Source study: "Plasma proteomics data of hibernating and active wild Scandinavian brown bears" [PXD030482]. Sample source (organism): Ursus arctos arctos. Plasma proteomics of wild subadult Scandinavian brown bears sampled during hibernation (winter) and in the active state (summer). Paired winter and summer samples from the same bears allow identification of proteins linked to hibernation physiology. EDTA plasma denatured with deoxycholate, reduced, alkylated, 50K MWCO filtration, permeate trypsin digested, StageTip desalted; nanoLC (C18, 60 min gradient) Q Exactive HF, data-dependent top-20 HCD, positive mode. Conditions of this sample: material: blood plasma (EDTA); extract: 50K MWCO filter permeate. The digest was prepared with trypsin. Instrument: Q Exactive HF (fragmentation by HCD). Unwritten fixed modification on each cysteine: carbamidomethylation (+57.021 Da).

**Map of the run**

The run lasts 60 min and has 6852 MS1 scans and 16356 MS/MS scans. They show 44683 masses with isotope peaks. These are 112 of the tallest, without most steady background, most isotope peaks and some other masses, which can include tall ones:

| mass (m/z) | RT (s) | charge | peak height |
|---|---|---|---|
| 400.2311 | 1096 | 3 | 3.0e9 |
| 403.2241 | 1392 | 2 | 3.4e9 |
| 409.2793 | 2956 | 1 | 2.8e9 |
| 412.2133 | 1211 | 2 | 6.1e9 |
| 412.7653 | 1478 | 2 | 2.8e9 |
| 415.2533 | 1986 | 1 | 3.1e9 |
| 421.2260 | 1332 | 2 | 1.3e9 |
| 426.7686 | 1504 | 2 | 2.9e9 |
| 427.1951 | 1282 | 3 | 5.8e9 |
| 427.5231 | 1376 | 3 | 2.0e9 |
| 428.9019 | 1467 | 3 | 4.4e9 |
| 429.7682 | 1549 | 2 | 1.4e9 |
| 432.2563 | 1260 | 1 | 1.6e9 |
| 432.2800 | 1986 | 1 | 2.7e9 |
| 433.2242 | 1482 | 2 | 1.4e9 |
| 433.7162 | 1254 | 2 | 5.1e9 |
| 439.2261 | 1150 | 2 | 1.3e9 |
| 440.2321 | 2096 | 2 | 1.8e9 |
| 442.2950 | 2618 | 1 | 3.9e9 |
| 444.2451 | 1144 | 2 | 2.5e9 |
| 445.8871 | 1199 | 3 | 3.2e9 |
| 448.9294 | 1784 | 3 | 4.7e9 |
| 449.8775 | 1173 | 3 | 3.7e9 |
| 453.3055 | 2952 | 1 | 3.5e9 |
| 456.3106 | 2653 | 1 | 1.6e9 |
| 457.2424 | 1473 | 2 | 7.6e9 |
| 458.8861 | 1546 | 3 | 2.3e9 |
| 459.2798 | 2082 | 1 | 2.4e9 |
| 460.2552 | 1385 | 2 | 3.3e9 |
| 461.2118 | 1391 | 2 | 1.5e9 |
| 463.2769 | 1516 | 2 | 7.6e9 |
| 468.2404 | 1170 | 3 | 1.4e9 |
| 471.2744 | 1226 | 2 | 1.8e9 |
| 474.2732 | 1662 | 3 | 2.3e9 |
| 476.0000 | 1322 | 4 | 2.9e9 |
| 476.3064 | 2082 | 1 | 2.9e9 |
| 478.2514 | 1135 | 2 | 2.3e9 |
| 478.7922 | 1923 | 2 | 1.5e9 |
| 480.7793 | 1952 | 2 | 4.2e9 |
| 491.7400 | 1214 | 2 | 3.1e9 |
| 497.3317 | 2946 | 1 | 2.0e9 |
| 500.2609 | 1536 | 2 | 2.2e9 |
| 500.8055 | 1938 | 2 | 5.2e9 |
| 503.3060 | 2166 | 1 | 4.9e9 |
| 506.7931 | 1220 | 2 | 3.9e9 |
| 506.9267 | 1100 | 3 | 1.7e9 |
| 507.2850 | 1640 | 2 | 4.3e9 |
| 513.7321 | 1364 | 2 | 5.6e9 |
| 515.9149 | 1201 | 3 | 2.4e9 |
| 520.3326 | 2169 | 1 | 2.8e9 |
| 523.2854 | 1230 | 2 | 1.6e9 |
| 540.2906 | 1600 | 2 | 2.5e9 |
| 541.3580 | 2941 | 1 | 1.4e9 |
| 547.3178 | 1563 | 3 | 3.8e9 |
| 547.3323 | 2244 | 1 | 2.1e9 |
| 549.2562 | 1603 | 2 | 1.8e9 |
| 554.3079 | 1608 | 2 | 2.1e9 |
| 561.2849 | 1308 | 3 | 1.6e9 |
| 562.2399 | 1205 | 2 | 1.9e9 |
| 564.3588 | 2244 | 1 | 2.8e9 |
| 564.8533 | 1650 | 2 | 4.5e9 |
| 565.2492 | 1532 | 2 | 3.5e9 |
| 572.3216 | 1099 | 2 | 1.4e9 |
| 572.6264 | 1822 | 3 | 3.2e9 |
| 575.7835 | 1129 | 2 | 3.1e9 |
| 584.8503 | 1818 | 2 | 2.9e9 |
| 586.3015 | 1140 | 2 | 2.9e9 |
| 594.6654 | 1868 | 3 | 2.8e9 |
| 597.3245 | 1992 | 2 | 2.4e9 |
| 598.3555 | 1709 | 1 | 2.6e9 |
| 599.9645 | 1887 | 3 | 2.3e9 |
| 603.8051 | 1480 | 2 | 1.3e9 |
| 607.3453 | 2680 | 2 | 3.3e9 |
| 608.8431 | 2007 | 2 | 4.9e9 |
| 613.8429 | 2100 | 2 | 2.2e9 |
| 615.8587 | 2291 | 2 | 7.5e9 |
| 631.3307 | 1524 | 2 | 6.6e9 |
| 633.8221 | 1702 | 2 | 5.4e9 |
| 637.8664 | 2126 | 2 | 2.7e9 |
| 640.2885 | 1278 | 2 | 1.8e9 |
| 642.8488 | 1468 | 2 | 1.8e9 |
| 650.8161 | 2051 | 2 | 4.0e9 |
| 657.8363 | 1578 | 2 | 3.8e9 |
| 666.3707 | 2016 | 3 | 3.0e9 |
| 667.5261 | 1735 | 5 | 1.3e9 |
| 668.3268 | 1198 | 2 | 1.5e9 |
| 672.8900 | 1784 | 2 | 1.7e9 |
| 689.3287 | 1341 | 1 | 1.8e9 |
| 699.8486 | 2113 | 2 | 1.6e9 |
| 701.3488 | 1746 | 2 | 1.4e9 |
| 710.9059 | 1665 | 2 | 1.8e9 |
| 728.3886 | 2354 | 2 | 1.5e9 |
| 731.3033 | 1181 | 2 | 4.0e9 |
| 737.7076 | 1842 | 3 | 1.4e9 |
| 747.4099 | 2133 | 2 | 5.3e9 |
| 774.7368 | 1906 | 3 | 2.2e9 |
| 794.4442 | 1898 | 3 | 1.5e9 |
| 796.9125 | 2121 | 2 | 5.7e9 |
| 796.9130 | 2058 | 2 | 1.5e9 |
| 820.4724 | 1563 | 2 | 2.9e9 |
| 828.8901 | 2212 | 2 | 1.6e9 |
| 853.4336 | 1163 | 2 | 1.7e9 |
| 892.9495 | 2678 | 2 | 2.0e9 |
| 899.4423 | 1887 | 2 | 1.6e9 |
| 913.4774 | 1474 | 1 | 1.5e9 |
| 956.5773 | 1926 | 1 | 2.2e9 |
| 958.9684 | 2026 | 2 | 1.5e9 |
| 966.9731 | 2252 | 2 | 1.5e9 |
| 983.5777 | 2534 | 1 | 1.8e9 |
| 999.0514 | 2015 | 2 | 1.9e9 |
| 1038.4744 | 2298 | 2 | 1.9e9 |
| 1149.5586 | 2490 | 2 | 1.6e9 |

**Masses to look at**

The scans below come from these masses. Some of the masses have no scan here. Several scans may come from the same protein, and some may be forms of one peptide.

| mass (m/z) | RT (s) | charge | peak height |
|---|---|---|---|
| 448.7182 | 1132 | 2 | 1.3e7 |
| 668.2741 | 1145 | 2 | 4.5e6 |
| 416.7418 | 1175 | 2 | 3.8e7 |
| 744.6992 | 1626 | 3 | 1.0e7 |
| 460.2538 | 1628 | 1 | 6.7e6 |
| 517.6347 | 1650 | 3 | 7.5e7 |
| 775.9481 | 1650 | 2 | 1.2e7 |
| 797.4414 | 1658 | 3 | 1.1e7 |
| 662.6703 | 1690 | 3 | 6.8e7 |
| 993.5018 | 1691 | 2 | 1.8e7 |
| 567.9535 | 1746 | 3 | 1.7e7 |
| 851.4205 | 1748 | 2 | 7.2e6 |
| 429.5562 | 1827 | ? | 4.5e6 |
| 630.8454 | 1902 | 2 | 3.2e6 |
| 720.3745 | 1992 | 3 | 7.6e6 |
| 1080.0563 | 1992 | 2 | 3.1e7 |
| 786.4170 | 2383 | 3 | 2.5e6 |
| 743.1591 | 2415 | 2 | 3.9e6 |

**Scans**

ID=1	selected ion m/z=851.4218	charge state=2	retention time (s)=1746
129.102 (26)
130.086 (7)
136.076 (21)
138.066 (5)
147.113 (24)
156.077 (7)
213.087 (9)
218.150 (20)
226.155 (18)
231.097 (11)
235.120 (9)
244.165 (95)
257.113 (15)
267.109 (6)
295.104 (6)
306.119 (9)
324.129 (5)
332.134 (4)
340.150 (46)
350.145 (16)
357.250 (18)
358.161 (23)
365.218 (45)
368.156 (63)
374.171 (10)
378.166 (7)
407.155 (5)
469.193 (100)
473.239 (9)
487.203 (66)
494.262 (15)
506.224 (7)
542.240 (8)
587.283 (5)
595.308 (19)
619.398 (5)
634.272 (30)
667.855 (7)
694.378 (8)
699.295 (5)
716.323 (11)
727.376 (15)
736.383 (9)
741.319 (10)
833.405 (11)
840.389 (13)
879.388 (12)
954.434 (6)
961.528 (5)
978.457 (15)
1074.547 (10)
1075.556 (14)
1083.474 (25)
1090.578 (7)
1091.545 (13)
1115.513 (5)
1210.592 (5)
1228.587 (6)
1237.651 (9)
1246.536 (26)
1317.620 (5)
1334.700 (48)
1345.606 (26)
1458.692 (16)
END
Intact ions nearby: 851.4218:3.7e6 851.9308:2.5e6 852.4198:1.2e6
Best candidate: TEHPFEVNEYVLPK - very likely
Source protein: Pregnancy zone protein-like (LOC103669182, A0A8M1H324, Ursus maritimus)
Marked peaks:
m/z 129.102: y1-H2O
m/z 130.086: y1-NH3
m/z 136.076: imm. Y
m/z 147.113: y1
m/z 213.087: b2-H2O
m/z 226.155: y2-H2O
m/z 231.097: b2
m/z 235.120: int. HP
m/z 244.165: y2
m/z 267.109: int. EH
m/z 350.145: b3-H2O
m/z 357.250: y3
m/z 368.156: b3
m/z 374.171: int. PFE
m/z 407.155: int. NEY
m/z 473.239: int. PFEV
m/z 506.224: int. VNEY
m/z 542.240: b9²⁺
m/z 587.283: int. PFEVN
m/z 667.855: y11²⁺
m/z 716.323: int. PFEVNE
m/z 727.376: y12-H2O²⁺
m/z 736.383: y12²⁺
m/z 741.319: b6
m/z 840.389: b7
m/z 954.434: b8
m/z 961.528: y8
m/z 1083.474: b9
m/z 1090.578: y9
m/z 1237.651: y10
m/z 1246.536: b10
m/z 1334.700: y11
m/z 1345.606: b11
m/z 1458.692: b12

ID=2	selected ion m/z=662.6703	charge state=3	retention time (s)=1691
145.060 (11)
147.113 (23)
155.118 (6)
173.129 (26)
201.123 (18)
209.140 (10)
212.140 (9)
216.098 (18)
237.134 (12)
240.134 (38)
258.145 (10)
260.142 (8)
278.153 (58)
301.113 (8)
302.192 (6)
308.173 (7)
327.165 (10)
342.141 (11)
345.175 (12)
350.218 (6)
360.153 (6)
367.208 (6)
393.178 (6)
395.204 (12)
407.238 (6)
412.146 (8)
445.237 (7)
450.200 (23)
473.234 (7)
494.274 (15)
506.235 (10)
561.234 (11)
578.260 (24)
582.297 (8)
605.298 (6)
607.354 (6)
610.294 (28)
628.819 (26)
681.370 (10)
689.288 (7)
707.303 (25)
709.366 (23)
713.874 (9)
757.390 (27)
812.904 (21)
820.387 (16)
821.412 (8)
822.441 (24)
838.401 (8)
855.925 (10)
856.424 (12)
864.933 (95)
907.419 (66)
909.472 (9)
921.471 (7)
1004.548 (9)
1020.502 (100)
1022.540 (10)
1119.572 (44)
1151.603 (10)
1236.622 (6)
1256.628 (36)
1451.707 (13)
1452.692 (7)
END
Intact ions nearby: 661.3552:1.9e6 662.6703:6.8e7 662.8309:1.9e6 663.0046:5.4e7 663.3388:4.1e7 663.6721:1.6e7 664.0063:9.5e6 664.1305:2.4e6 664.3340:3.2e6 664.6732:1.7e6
Best candidate: GSISQSGIHVLSIEQGDMK - near certain
Source protein: Pregnancy zone protein-like (LOC103669182, A0A8M1H324, Ursus maritimus)
Marked peaks:
m/z 145.060: b2
m/z 147.113: y1
m/z 173.129: int. SI-CO
m/z 201.123: int. SI
m/z 209.140: int. HV-CO
m/z 216.098: int. SQ
m/z 237.134: int. HV
m/z 240.134: b3-H2O
m/z 258.145: b3
m/z 260.142: y2-H2O
m/z 278.153: y2
m/z 301.113: int. QGD
m/z 308.173: int. GIH
m/z 327.165: b4-H2O
m/z 345.175: b4
m/z 350.218: int. IHV
m/z 360.153: int. SQSG
m/z 393.178: y3
m/z 395.204: int. SGIH
m/z 407.238: int. GIHV
m/z 445.237: a5
m/z 450.200: y4
m/z 473.234: b5
m/z 561.234: y5-NH3
m/z 578.260: y5
m/z 628.819: y11²⁺
m/z 689.288: y6-H2O
m/z 707.303: y6
m/z 713.874: y13²⁺
m/z 757.390: y14²⁺
m/z 812.904: y15-NH3²⁺
m/z 820.387: y7
m/z 821.412: y15²⁺
m/z 855.925: y16-H2O²⁺
m/z 856.424: y16-NH3²⁺
m/z 864.933: y16²⁺
m/z 907.419: y8
m/z 921.471: y17²⁺
m/z 1020.502: y9
m/z 1119.572: y10
m/z 1256.628: y11

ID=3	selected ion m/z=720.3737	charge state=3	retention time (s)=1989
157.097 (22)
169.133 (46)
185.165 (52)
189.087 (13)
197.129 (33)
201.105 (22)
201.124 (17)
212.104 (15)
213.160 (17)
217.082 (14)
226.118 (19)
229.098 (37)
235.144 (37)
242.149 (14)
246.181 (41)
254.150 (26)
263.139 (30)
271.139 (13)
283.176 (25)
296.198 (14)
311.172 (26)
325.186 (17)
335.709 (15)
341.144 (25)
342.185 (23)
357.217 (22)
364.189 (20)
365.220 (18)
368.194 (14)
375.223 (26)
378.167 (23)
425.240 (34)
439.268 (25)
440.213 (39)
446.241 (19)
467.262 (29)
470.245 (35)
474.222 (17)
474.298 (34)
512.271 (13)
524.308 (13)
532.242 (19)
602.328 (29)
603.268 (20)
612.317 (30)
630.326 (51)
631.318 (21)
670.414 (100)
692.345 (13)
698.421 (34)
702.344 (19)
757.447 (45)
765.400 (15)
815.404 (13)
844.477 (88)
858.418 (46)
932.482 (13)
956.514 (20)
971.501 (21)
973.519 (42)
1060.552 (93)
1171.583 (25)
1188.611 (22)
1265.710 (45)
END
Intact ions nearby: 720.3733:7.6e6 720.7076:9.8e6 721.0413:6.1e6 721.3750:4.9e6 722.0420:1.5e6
Best candidate: GVGGPVYPMLQSESSPVVEVK - near certain
Source protein: Pregnancy zone protein-like (LOC103669182, A0A8M1H324, Ursus maritimus)
Marked peaks:
m/z 157.097: b2
m/z 169.133: int. PV-CO
m/z 189.087: int. SE-CO
m/z 197.129: int. PV
m/z 201.105: int. PM-CO
m/z 212.104: int. GGP
m/z 217.082: int. SE
m/z 229.098: int. PM
m/z 235.144: int. VY-CO
m/z 242.149: int. LQ
m/z 246.181: y2
m/z 254.150: int. GPV
m/z 263.139: int. VY
m/z 271.139: b4
m/z 296.198: int. PVV
m/z 311.172: int. VGGP
m/z 335.709: y6²⁺
m/z 342.185: int. PML
m/z 357.217: y3-H2O
m/z 368.194: b5
m/z 375.223: y3
m/z 425.240: int. PVVE
m/z 439.268: a6
m/z 467.262: b6
m/z 470.245: int. PMLQ
m/z 524.308: int. PVVEV
m/z 602.328: a7
m/z 612.317: b7-H2O
m/z 630.326: b7
m/z 670.414: y6
m/z 757.447: y7
m/z 765.400: y14²⁺
m/z 844.477: y8
m/z 858.418: b9
m/z 971.501: b10
m/z 973.519: y9
m/z 1060.552: y10
m/z 1171.583: y11-NH3
m/z 1188.611: y11

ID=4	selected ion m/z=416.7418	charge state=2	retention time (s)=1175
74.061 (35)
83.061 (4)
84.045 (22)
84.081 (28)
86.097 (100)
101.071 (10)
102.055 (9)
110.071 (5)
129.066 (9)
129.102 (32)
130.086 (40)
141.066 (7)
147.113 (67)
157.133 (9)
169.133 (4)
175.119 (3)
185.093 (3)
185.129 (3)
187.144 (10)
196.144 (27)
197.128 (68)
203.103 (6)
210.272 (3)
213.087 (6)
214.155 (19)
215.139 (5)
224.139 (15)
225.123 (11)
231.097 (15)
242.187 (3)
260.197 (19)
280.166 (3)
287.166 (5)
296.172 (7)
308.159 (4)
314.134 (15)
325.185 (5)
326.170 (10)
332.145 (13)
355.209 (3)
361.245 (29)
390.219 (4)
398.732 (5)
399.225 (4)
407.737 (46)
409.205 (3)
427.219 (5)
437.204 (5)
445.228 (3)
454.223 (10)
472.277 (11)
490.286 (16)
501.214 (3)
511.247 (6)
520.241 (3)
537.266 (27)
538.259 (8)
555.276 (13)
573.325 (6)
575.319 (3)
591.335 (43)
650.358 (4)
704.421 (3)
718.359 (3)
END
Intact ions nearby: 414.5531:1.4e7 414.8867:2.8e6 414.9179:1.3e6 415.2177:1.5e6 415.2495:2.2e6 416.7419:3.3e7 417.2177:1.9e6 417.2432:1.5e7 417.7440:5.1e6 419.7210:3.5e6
Best candidate: QLTETIK - near certain
Source protein: Pregnancy zone protein-like (LOC103669182, A0A8M1H324, Ursus maritimus)
Marked peaks:
m/z 74.061: imm. T
m/z 84.045: imm. E-H2O
m/z 84.081: imm. K-NH3
m/z 86.097: imm. L/I
m/z 101.071: a1
m/z 102.055: imm. E
m/z 129.102: y1-H2O
m/z 130.086: y1-NH3
m/z 147.113: y1
m/z 187.144: int. LT-CO
m/z 197.128: int. LT-H2O
m/z 203.103: int. TE-CO
m/z 213.087: int. TE-H2O
m/z 214.155: a2
m/z 215.139: int. LT
m/z 224.139: b2-H2O
m/z 225.123: b2-NH3
m/z 231.097: int. TE
m/z 242.187: y2-H2O
m/z 260.197: y2
m/z 287.166: y5-H2O²⁺
m/z 296.172: y5²⁺
m/z 314.134: int. TET-H2O
m/z 325.185: b3-H2O
m/z 326.170: b3-NH3
m/z 332.145: int. TET
m/z 361.245: y3
m/z 407.737: prec-H2O²⁺
m/z 445.228: int. LTET
m/z 472.277: y4-H2O
m/z 490.286: y4
m/z 555.276: b5-H2O
m/z 573.325: y5-H2O
m/z 591.335: y5
m/z 704.421: y6

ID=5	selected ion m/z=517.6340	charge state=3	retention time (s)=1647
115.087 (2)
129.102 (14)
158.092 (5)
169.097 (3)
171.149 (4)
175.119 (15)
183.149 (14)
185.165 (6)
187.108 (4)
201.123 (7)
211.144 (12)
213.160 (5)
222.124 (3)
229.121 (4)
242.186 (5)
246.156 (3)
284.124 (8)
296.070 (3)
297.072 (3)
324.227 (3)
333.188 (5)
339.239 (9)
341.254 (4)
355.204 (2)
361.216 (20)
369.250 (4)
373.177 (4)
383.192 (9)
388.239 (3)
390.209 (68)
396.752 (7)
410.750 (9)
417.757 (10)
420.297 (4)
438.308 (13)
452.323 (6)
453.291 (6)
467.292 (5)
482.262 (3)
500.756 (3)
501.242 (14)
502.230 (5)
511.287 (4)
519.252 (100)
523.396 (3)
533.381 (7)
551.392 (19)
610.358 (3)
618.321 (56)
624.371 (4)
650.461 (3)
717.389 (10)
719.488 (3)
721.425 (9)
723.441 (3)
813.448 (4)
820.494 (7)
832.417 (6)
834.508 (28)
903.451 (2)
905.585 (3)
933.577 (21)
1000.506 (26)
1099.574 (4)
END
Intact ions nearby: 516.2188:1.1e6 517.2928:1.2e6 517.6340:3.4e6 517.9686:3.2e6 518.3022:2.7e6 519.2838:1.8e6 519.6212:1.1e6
Best candidate: LPLKVPADVVEGSAR - near certain
Source protein: Pregnancy zone protein-like (LOC103669182, A0A8M1H324, Ursus maritimus)
Marked peaks:
m/z 158.092: y1-NH3
m/z 169.097: int. PA
m/z 175.119: y1
m/z 183.149: a2
m/z 211.144: b2
m/z 242.186: int. LK
m/z 246.156: y2
m/z 284.124: int. PAD
m/z 324.227: b3
m/z 333.188: y3
m/z 339.239: int. PLK
m/z 341.254: int. LKV
m/z 383.192: int. VPAD
m/z 390.209: y4
m/z 417.757: b8²⁺
m/z 438.308: int. PLKV
m/z 452.323: b4
m/z 467.292: b9²⁺
m/z 482.262: int. PADVV
m/z 500.756: y10²⁺
m/z 501.242: y5-H2O
m/z 502.230: y5-NH3
m/z 519.252: y5
m/z 523.396: a5
m/z 533.381: b5-H2O
m/z 551.392: b5
m/z 618.321: y6
m/z 717.389: y7
m/z 719.488: b7
m/z 832.417: y8
m/z 834.508: b8
m/z 903.451: y9
m/z 905.585: a9
m/z 933.577: b9
m/z 1000.506: y10
m/z 1099.574: y11

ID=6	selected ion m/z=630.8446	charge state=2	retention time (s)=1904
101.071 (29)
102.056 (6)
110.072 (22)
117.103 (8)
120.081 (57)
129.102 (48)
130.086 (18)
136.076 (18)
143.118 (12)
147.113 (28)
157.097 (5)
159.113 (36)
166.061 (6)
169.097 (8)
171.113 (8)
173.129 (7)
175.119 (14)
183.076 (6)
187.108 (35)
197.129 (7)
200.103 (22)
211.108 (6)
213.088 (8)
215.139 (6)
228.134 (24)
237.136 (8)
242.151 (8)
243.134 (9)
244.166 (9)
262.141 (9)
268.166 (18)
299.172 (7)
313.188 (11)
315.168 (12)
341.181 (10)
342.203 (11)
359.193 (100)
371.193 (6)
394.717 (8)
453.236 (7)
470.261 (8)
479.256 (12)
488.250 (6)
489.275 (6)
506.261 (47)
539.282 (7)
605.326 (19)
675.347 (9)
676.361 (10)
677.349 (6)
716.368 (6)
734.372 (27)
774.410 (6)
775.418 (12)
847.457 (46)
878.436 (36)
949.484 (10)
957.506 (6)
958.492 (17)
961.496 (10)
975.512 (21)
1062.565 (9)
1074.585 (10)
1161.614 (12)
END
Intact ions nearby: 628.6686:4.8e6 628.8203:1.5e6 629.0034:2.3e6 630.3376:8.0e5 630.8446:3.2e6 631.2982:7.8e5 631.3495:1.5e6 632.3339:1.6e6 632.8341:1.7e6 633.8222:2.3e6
Best candidate: VSVQLEVFPDK - near certain
Source protein: Pregnancy zone protein-like (LOC103669182, A0A8M1H324, Ursus maritimus)
Marked peaks:
m/z 101.071: imm. Q
m/z 102.056: imm. E
m/z 120.081: imm. F
m/z 129.102: y1-H2O
m/z 130.086: y1-NH3
m/z 147.113: y1
m/z 159.113: a2
m/z 169.097: b2-H2O
m/z 187.108: b2
m/z 213.088: int. PD
m/z 215.139: int. LE-CO
m/z 228.134: int. VQ
m/z 242.151: int. QL
m/z 243.134: int. LE
m/z 262.141: y2
m/z 268.166: b3-H2O
m/z 315.168: int. SVQ
m/z 341.181: y3-H2O
m/z 342.203: int. LEV
m/z 359.193: y3
m/z 371.193: int. QLE
m/z 470.261: int. VQLE
m/z 479.256: y8-H2O²⁺
m/z 488.250: y4-H2O
m/z 489.275: int. LEVF
m/z 506.261: y4
m/z 605.326: y5
m/z 716.368: y6-H2O
m/z 734.372: y6
m/z 847.457: y7
m/z 957.506: y8-H2O
m/z 958.492: y8-NH3
m/z 975.512: y8
m/z 1074.585: y9
m/z 1161.614: y10

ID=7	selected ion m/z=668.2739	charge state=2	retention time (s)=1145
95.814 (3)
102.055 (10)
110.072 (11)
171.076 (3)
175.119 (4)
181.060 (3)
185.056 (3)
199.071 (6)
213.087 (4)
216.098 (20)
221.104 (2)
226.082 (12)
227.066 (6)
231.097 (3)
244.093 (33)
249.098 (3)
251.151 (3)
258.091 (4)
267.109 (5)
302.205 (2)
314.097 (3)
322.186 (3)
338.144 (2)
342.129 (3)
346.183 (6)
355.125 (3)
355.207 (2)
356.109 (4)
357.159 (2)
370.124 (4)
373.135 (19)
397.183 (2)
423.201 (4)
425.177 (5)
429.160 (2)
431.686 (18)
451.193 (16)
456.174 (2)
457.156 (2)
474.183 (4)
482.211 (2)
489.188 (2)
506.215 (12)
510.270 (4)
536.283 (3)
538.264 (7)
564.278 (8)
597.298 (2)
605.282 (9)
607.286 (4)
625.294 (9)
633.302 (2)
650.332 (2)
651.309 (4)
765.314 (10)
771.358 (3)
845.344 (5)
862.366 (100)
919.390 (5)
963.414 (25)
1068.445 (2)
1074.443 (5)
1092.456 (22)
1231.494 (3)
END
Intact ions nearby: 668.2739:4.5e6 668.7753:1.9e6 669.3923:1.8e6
Best candidate: NEETPCVCGNR - near certain
Source protein: Pregnancy zone protein-like (LOC103669182, A0A8M1H324, Ursus maritimus)
Marked peaks:
m/z 102.055: imm. E
m/z 175.119: y1
m/z 213.087: int. ET-H2O
m/z 216.098: a2
m/z 226.082: b2-H2O
m/z 227.066: b2-NH3
m/z 231.097: int. ET
m/z 244.093: b2
m/z 258.091: int. PC
m/z 346.183: y3
m/z 355.125: b3-H2O
m/z 356.109: b3-NH3
m/z 357.159: int. PCV
m/z 373.135: b3
m/z 431.686: y7²⁺
m/z 456.174: b4-H2O
m/z 457.156: b4-NH3
m/z 474.183: b4
m/z 482.211: y8²⁺
m/z 489.188: y4-NH3
m/z 506.215: y4
m/z 605.282: y5
m/z 765.314: y6
m/z 845.344: y7-NH3
m/z 862.366: y7
m/z 963.414: y8
m/z 1074.443: y9-H2O
m/z 1092.456: y9

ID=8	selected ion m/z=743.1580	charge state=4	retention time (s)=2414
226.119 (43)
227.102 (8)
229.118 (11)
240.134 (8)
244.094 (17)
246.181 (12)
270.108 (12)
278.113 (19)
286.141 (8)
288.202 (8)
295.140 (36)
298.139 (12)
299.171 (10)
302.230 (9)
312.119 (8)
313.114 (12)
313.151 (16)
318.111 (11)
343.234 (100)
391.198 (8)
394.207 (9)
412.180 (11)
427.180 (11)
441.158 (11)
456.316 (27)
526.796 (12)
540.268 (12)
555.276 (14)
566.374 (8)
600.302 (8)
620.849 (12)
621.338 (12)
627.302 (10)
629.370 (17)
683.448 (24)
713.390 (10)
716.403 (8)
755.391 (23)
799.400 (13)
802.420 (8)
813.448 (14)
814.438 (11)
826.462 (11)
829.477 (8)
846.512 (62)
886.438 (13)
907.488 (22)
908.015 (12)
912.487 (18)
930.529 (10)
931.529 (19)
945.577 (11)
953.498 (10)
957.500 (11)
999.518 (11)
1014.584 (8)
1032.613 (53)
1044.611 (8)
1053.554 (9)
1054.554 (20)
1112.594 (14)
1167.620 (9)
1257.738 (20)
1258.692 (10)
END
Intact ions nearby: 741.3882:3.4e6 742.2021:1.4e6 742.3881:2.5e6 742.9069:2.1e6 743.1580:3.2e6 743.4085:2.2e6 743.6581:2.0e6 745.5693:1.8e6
Best candidate: AVDQSVLLMKPEAELSPQSVYNLLPVK isolated at M+1 - near certain
Source protein: Pregnancy zone protein-like (LOC103669182, A0A8M1H324, Ursus maritimus)
Marked peaks:
m/z 226.119: int. PQ
m/z 227.102: int. PE
m/z 244.094: int. DQ
m/z 246.181: y2
m/z 278.113: int. YN
m/z 286.141: b3
m/z 295.140: int. SPQ-H2O
m/z 298.139: int. PEA
m/z 313.151: int. SPQ
m/z 343.234: y3
m/z 391.198: int. YNL
m/z 456.316: y4
m/z 540.268: int. PEAEL
m/z 600.302: b6
m/z 620.849: y11-NH3²⁺
m/z 627.302: int. PEAELS
m/z 629.370: y11²⁺
m/z 683.448: y6
m/z 713.390: b7
m/z 826.462: b8
m/z 829.477: y15²⁺
m/z 846.512: y7
m/z 945.577: y8
m/z 957.500: b9
m/z 1014.584: y9-H2O
m/z 1032.613: y9
m/z 1053.554: b20-NH3²⁺
m/z 1257.738: y11

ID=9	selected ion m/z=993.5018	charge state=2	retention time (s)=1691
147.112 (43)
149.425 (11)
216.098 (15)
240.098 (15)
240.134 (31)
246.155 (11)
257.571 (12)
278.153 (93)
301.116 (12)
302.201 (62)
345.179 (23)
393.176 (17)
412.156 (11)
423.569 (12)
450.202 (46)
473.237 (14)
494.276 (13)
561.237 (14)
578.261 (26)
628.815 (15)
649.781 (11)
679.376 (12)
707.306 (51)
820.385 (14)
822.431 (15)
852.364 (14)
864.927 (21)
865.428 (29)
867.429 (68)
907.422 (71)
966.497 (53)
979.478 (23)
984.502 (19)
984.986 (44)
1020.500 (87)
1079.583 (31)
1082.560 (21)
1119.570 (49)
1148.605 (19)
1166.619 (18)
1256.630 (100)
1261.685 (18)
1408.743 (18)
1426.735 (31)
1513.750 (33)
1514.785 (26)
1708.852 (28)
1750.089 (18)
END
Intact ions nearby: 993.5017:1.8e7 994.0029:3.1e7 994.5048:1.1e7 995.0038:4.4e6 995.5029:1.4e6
Same neutral mass as scan 2, in a different charge state and at about the same time. Shared peaks include that scan's y6, y7, y8, y9, y10, y11, y11²⁺ and y16²⁺.
Best candidate: GSISQSGIHVLSIEQGDMK - near certain
Source protein: Pregnancy zone protein-like (LOC103669182, A0A8M1H324, Ursus maritimus)
Marked peaks:
m/z 147.112: y1
m/z 216.098: int. SQ
m/z 240.134: b3-H2O
m/z 278.153: y2
m/z 301.116: int. QGD
m/z 345.179: b4
m/z 393.176: y3
m/z 450.202: y4
m/z 473.237: b5
m/z 561.237: y5-NH3
m/z 578.261: y5
m/z 628.815: y11²⁺
m/z 707.306: y6
m/z 820.385: y7
m/z 864.927: y16²⁺
m/z 865.428: y16²⁺+i
m/z 867.429: b9
m/z 907.422: y8
m/z 966.497: b10
m/z 984.502: prec-H2O²⁺
m/z 984.986: prec-NH3²⁺
m/z 1020.500: y9
m/z 1079.583: b11
m/z 1119.570: y10
m/z 1148.605: b12-H2O
m/z 1166.619: b12
m/z 1256.630: y11
m/z 1261.685: b13-H2O
m/z 1408.743: b14
m/z 1426.735: y13
m/z 1513.750: y14
m/z 1708.852: b17

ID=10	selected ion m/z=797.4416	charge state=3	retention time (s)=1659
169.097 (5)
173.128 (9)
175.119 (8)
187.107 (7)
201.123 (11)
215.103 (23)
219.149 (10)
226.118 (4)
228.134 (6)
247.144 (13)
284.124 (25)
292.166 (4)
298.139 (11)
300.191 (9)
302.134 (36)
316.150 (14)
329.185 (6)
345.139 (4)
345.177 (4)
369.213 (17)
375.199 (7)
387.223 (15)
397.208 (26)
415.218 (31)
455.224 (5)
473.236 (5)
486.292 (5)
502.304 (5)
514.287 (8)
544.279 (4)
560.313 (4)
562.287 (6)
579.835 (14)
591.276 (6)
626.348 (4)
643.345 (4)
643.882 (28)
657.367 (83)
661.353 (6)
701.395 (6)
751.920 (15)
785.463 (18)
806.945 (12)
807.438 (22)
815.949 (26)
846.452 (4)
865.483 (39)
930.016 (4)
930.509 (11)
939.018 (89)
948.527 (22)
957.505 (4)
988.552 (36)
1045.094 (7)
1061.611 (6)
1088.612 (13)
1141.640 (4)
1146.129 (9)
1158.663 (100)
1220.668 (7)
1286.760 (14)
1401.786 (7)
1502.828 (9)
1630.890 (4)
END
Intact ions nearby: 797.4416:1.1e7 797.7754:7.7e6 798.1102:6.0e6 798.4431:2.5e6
Best candidate: VDSLVFVQTDKPIYKPGQTVR - near certain
Source protein: Pregnancy zone protein-like (LOC103669182, A0A8M1H324, Ursus maritimus)
Marked peaks:
m/z 173.128: int. SL-CO
m/z 175.119: y1
m/z 187.107: a2
m/z 201.123: int. SL
m/z 215.103: b2
m/z 219.149: int. VF-CO
m/z 228.134: int. VQ
m/z 247.144: int. VF
m/z 284.124: b3-H2O
m/z 292.166: int. YK
m/z 298.139: int. DSL-H2O
m/z 300.191: int. SLV
m/z 302.134: b3
m/z 316.150: int. DSL
m/z 329.185: y6²⁺
m/z 345.139: int. QTD
m/z 345.177: int. TDK
m/z 387.223: a4
m/z 397.208: b4-H2O
m/z 415.218: b4
m/z 473.236: int. QTDK
m/z 486.292: a5
m/z 502.304: int. KPIY
m/z 514.287: b5
m/z 560.313: y5
m/z 579.835: y10²⁺
m/z 643.345: b6-H2O
m/z 643.882: y11²⁺
m/z 657.367: y6
m/z 661.353: b6
m/z 701.395: y12²⁺
m/z 751.920: y13²⁺
m/z 785.463: y7
m/z 806.945: y14-H2O²⁺
m/z 807.438: y14-NH3²⁺
m/z 815.949: y14²⁺
m/z 865.483: y15²⁺
m/z 930.016: y16-H2O²⁺
m/z 930.509: y8-H2O
m/z 939.018: y16²⁺
m/z 948.527: y8
m/z 988.552: y17²⁺
m/z 1045.094: y18²⁺
m/z 1061.611: y9
m/z 1088.612: y19²⁺
m/z 1141.640: y10-NH3
m/z 1146.129: y20²⁺
m/z 1158.663: y10
m/z 1286.760: y11
m/z 1401.786: y12
m/z 1502.828: y13
m/z 1630.890: y14

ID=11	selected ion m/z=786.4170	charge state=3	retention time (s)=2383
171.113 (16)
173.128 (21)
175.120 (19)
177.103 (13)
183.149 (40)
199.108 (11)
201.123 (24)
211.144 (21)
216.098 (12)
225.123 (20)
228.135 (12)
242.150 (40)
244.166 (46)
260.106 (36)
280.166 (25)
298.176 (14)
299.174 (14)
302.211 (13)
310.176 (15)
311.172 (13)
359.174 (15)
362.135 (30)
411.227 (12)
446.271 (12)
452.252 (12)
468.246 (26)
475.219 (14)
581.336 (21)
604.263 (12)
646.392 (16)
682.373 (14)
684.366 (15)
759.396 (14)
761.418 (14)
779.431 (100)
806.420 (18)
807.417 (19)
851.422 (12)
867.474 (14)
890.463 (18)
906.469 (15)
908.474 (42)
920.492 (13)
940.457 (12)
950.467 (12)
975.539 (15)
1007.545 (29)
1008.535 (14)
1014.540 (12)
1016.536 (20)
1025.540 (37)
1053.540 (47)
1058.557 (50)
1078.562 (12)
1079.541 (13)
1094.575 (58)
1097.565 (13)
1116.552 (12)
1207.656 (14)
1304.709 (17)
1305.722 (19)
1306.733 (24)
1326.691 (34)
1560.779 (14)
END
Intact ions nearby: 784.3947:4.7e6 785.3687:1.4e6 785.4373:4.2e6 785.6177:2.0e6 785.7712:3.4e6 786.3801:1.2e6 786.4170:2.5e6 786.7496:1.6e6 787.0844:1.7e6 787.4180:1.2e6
Best candidate: no confident match

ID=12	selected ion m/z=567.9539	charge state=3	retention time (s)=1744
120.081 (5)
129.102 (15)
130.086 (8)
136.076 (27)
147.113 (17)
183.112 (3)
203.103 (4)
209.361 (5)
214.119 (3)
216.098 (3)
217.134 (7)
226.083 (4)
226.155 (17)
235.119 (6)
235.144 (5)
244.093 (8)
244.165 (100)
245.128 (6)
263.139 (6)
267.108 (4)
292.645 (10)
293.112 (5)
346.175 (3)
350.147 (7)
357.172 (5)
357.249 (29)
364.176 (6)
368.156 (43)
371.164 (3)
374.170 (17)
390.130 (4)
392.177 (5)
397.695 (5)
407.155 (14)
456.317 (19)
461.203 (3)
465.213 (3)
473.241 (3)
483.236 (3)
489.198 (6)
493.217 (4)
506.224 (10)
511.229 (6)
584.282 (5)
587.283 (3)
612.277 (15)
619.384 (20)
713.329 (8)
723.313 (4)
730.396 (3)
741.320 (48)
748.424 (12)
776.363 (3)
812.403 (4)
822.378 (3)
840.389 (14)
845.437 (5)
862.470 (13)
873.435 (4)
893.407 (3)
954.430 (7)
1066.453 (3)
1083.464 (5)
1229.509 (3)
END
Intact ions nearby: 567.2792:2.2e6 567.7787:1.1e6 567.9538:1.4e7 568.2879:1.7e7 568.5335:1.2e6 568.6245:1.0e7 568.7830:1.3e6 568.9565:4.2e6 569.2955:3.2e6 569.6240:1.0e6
Same neutral mass as scan 1, at another charge and at about the same time. Shared peaks include scan 1's b3, b6, b7, b8, b9, y1, y2 and y3.
Best candidate: TEHPFEVNEYVLPK - near certain
Source protein: Pregnancy zone protein-like (LOC103669182, A0A8M1H324, Ursus maritimus)
Marked peaks:
m/z 120.081: imm. F
m/z 129.102: y1-H2O
m/z 130.086: y1-NH3
m/z 136.076: imm. Y
m/z 147.113: y1
m/z 203.103: a2
m/z 214.119: int. VN
m/z 216.098: int. NE-CO
m/z 217.134: int. PF-CO
m/z 226.083: int. NE-H2O
m/z 226.155: y2-H2O
m/z 235.119: int. HP
m/z 235.144: int. YV-CO
m/z 244.093: int. NE
m/z 244.165: y2
m/z 245.128: int. PF
m/z 263.139: int. YV
m/z 267.108: int. EH
m/z 293.112: int. EY
m/z 350.147: b3-H2O
m/z 357.249: y3
m/z 368.156: b3
m/z 371.164: b6²⁺
m/z 374.170: int. PFE
m/z 407.155: int. NEY
m/z 456.317: y4
m/z 465.213: b4
m/z 473.241: int. PFEV
m/z 506.224: int. VNEY
m/z 511.229: int. EHPF
m/z 584.282: a5
m/z 587.283: int. PFEVN
m/z 612.277: b5
m/z 619.384: y5
m/z 713.329: a6
m/z 723.313: b6-H2O
m/z 741.320: b6
m/z 748.424: y6
m/z 822.378: b7-H2O
m/z 840.389: b7
m/z 845.437: y7-NH3
m/z 862.470: y7
m/z 954.430: b8
m/z 1066.453: b9-NH3
m/z 1083.464: b9
m/z 1229.509: b10-NH3

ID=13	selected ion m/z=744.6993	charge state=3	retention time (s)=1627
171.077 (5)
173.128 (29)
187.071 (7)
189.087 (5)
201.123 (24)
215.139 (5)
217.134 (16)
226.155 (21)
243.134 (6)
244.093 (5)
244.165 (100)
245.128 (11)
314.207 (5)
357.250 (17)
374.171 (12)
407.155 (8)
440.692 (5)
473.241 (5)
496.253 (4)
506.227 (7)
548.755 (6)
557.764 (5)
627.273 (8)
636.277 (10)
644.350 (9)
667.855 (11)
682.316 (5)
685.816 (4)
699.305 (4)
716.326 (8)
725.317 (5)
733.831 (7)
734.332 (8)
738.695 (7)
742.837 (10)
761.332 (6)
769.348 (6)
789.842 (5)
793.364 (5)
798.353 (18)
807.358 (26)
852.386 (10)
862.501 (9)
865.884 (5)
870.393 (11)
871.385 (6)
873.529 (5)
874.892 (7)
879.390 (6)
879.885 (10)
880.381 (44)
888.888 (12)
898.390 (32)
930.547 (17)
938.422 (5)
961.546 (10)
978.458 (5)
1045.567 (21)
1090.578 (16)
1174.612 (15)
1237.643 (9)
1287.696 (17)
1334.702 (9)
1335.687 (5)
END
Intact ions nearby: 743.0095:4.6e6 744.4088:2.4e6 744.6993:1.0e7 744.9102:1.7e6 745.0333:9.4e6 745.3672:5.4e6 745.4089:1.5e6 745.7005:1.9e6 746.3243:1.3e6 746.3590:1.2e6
Compared with scan 12, the neutral mass is about 530.24 Da heavier. Shared peaks include scan 12's y2 and y3. Moved by the same mass, divided by the ion's charge: scan 12's b3 to 898.390 (b8 here), b6²⁺ to 636.277 (b11²⁺ here).
Best candidate: ESGEKTEHPFEVNEYVLPK - near certain
Source protein: Pregnancy zone protein-like (LOC103669182, A0A8M1H324, Ursus maritimus)
Marked peaks:
m/z 187.071: int. GE
m/z 189.087: a2
m/z 217.134: int. PF-CO
m/z 226.155: y2-H2O
m/z 244.093: int. NE
m/z 244.165: y2
m/z 245.128: int. PF
m/z 357.250: y3
m/z 374.171: int. PFE
m/z 407.155: int. NEY
m/z 440.692: b8-H2O²⁺
m/z 473.241: int. PFEV
m/z 496.253: int. KTEH
m/z 506.227: int. VNEY
m/z 627.273: b11-H2O²⁺
m/z 636.277: b11²⁺
m/z 667.855: y11²⁺
m/z 685.816: b12²⁺
m/z 716.326: int. PFEVNE
m/z 733.831: b13-H2O²⁺
m/z 734.332: b13-H2O²⁺+i
m/z 738.695: prec-H2O³⁺
m/z 742.837: b13²⁺
m/z 761.332: b7
m/z 798.353: b14-H2O²⁺
m/z 807.358: b14²⁺
m/z 870.393: a8
m/z 879.885: b15-H2O²⁺
m/z 880.381: b8-H2O
m/z 888.888: b15²⁺
m/z 898.390: b8
m/z 938.422: b16²⁺
m/z 1090.578: y9
m/z 1237.643: y10
m/z 1334.702: y11

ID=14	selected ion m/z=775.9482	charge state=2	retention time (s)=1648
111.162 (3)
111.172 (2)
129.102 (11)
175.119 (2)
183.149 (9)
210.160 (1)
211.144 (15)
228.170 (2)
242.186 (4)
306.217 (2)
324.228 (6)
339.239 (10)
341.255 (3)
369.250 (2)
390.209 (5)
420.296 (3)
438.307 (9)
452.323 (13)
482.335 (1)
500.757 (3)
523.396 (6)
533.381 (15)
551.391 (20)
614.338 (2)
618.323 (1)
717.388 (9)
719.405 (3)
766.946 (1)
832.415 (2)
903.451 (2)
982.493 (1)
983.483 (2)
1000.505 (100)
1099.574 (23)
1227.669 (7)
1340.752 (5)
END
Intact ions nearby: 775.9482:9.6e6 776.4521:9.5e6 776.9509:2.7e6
The same neutral mass as scan 5, at another charge and at about the same time. Recurring here: scan 5's y4, y6, y7, y8, y9, y10, y10²⁺ and y11.
Best candidate: LPLKVPADVVEGSAR - near certain
Source protein: Pregnancy zone protein-like (LOC103669182, A0A8M1H324, Ursus maritimus)
Marked peaks:
m/z 175.119: y1
m/z 183.149: a2
m/z 211.144: b2
m/z 228.170: int. KV
m/z 242.186: int. LK
m/z 306.217: b3-H2O
m/z 324.228: b3
m/z 339.239: int. PLK
m/z 341.255: int. LKV
m/z 390.209: y4
m/z 438.307: int. PLKV
m/z 452.323: b4
m/z 500.757: y10²⁺
m/z 523.396: a5
m/z 533.381: b5-H2O
m/z 551.391: b5
m/z 614.338: y12²⁺
m/z 618.323: y6
m/z 717.388: y7
m/z 719.405: y14²⁺
m/z 766.946: prec-H2O²⁺
m/z 832.415: y8
m/z 903.451: y9
m/z 982.493: y10-H2O
m/z 983.483: y10-NH3
m/z 1000.505: y10
m/z 1099.574: y11
m/z 1227.669: y12
m/z 1340.752: y13

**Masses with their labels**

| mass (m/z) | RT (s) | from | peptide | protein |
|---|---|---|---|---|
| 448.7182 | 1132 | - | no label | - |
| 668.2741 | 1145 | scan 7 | NEETPCVCGNR | Pregnancy zone protein-like (A0A8M1H324) |
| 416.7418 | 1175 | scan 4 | QLTETIK | Pregnancy zone protein-like (A0A8M1H324) |
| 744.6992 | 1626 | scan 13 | ESGEKTEHPFEVNEYVLPK | Pregnancy zone protein-like (A0A8M1H324) |
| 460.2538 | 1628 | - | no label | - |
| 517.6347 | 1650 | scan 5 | LPLKVPADVVEGSAR | Pregnancy zone protein-like (A0A8M1H324) |
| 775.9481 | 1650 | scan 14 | LPLKVPADVVEGSAR | Pregnancy zone protein-like (A0A8M1H324) |
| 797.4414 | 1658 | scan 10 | VDSLVFVQTDKPIYKPGQTVR | Pregnancy zone protein-like (A0A8M1H324) |
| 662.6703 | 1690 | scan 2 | GSISQSGIHVLSIEQGDMK | Pregnancy zone protein-like (A0A8M1H324) |
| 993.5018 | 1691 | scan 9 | GSISQSGIHVLSIEQGDMK | Pregnancy zone protein-like (A0A8M1H324) |
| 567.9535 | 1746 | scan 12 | TEHPFEVNEYVLPK | Pregnancy zone protein-like (A0A8M1H324) |
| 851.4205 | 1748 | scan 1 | TEHPFEVNEYVLPK | Pregnancy zone protein-like (A0A8M1H324) |
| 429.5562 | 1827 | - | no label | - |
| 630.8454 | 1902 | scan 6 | VSVQLEVFPDK | Pregnancy zone protein-like (A0A8M1H324) |
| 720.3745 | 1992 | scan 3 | GVGGPVYPMLQSESSPVVEVK | Pregnancy zone protein-like (A0A8M1H324) |
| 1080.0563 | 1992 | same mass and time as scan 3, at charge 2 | GVGGPVYPMLQSESSPVVEVK | Pregnancy zone protein-like (A0A8M1H324) |
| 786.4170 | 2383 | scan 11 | no label | - |
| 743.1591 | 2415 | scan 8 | AVDQSVLLMKPEAELSPQSVYNLLPVK isolated at M+1 | Pregnancy zone protein-like (A0A8M1H324) |

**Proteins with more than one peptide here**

- Scans 1, 2, 3, 4, 5, 6, 7, 8, 9, 10, 12, 13 and 14: 10 peptides of Pregnancy zone protein-like (LOC103669182, A0A8M1H324, Ursus maritimus). These scans cover residues 122-142, 207-225, 501-519, 597-623, 710-730, 826-836, 844-854, 933-947 and 997-1003 of its 1478 residues.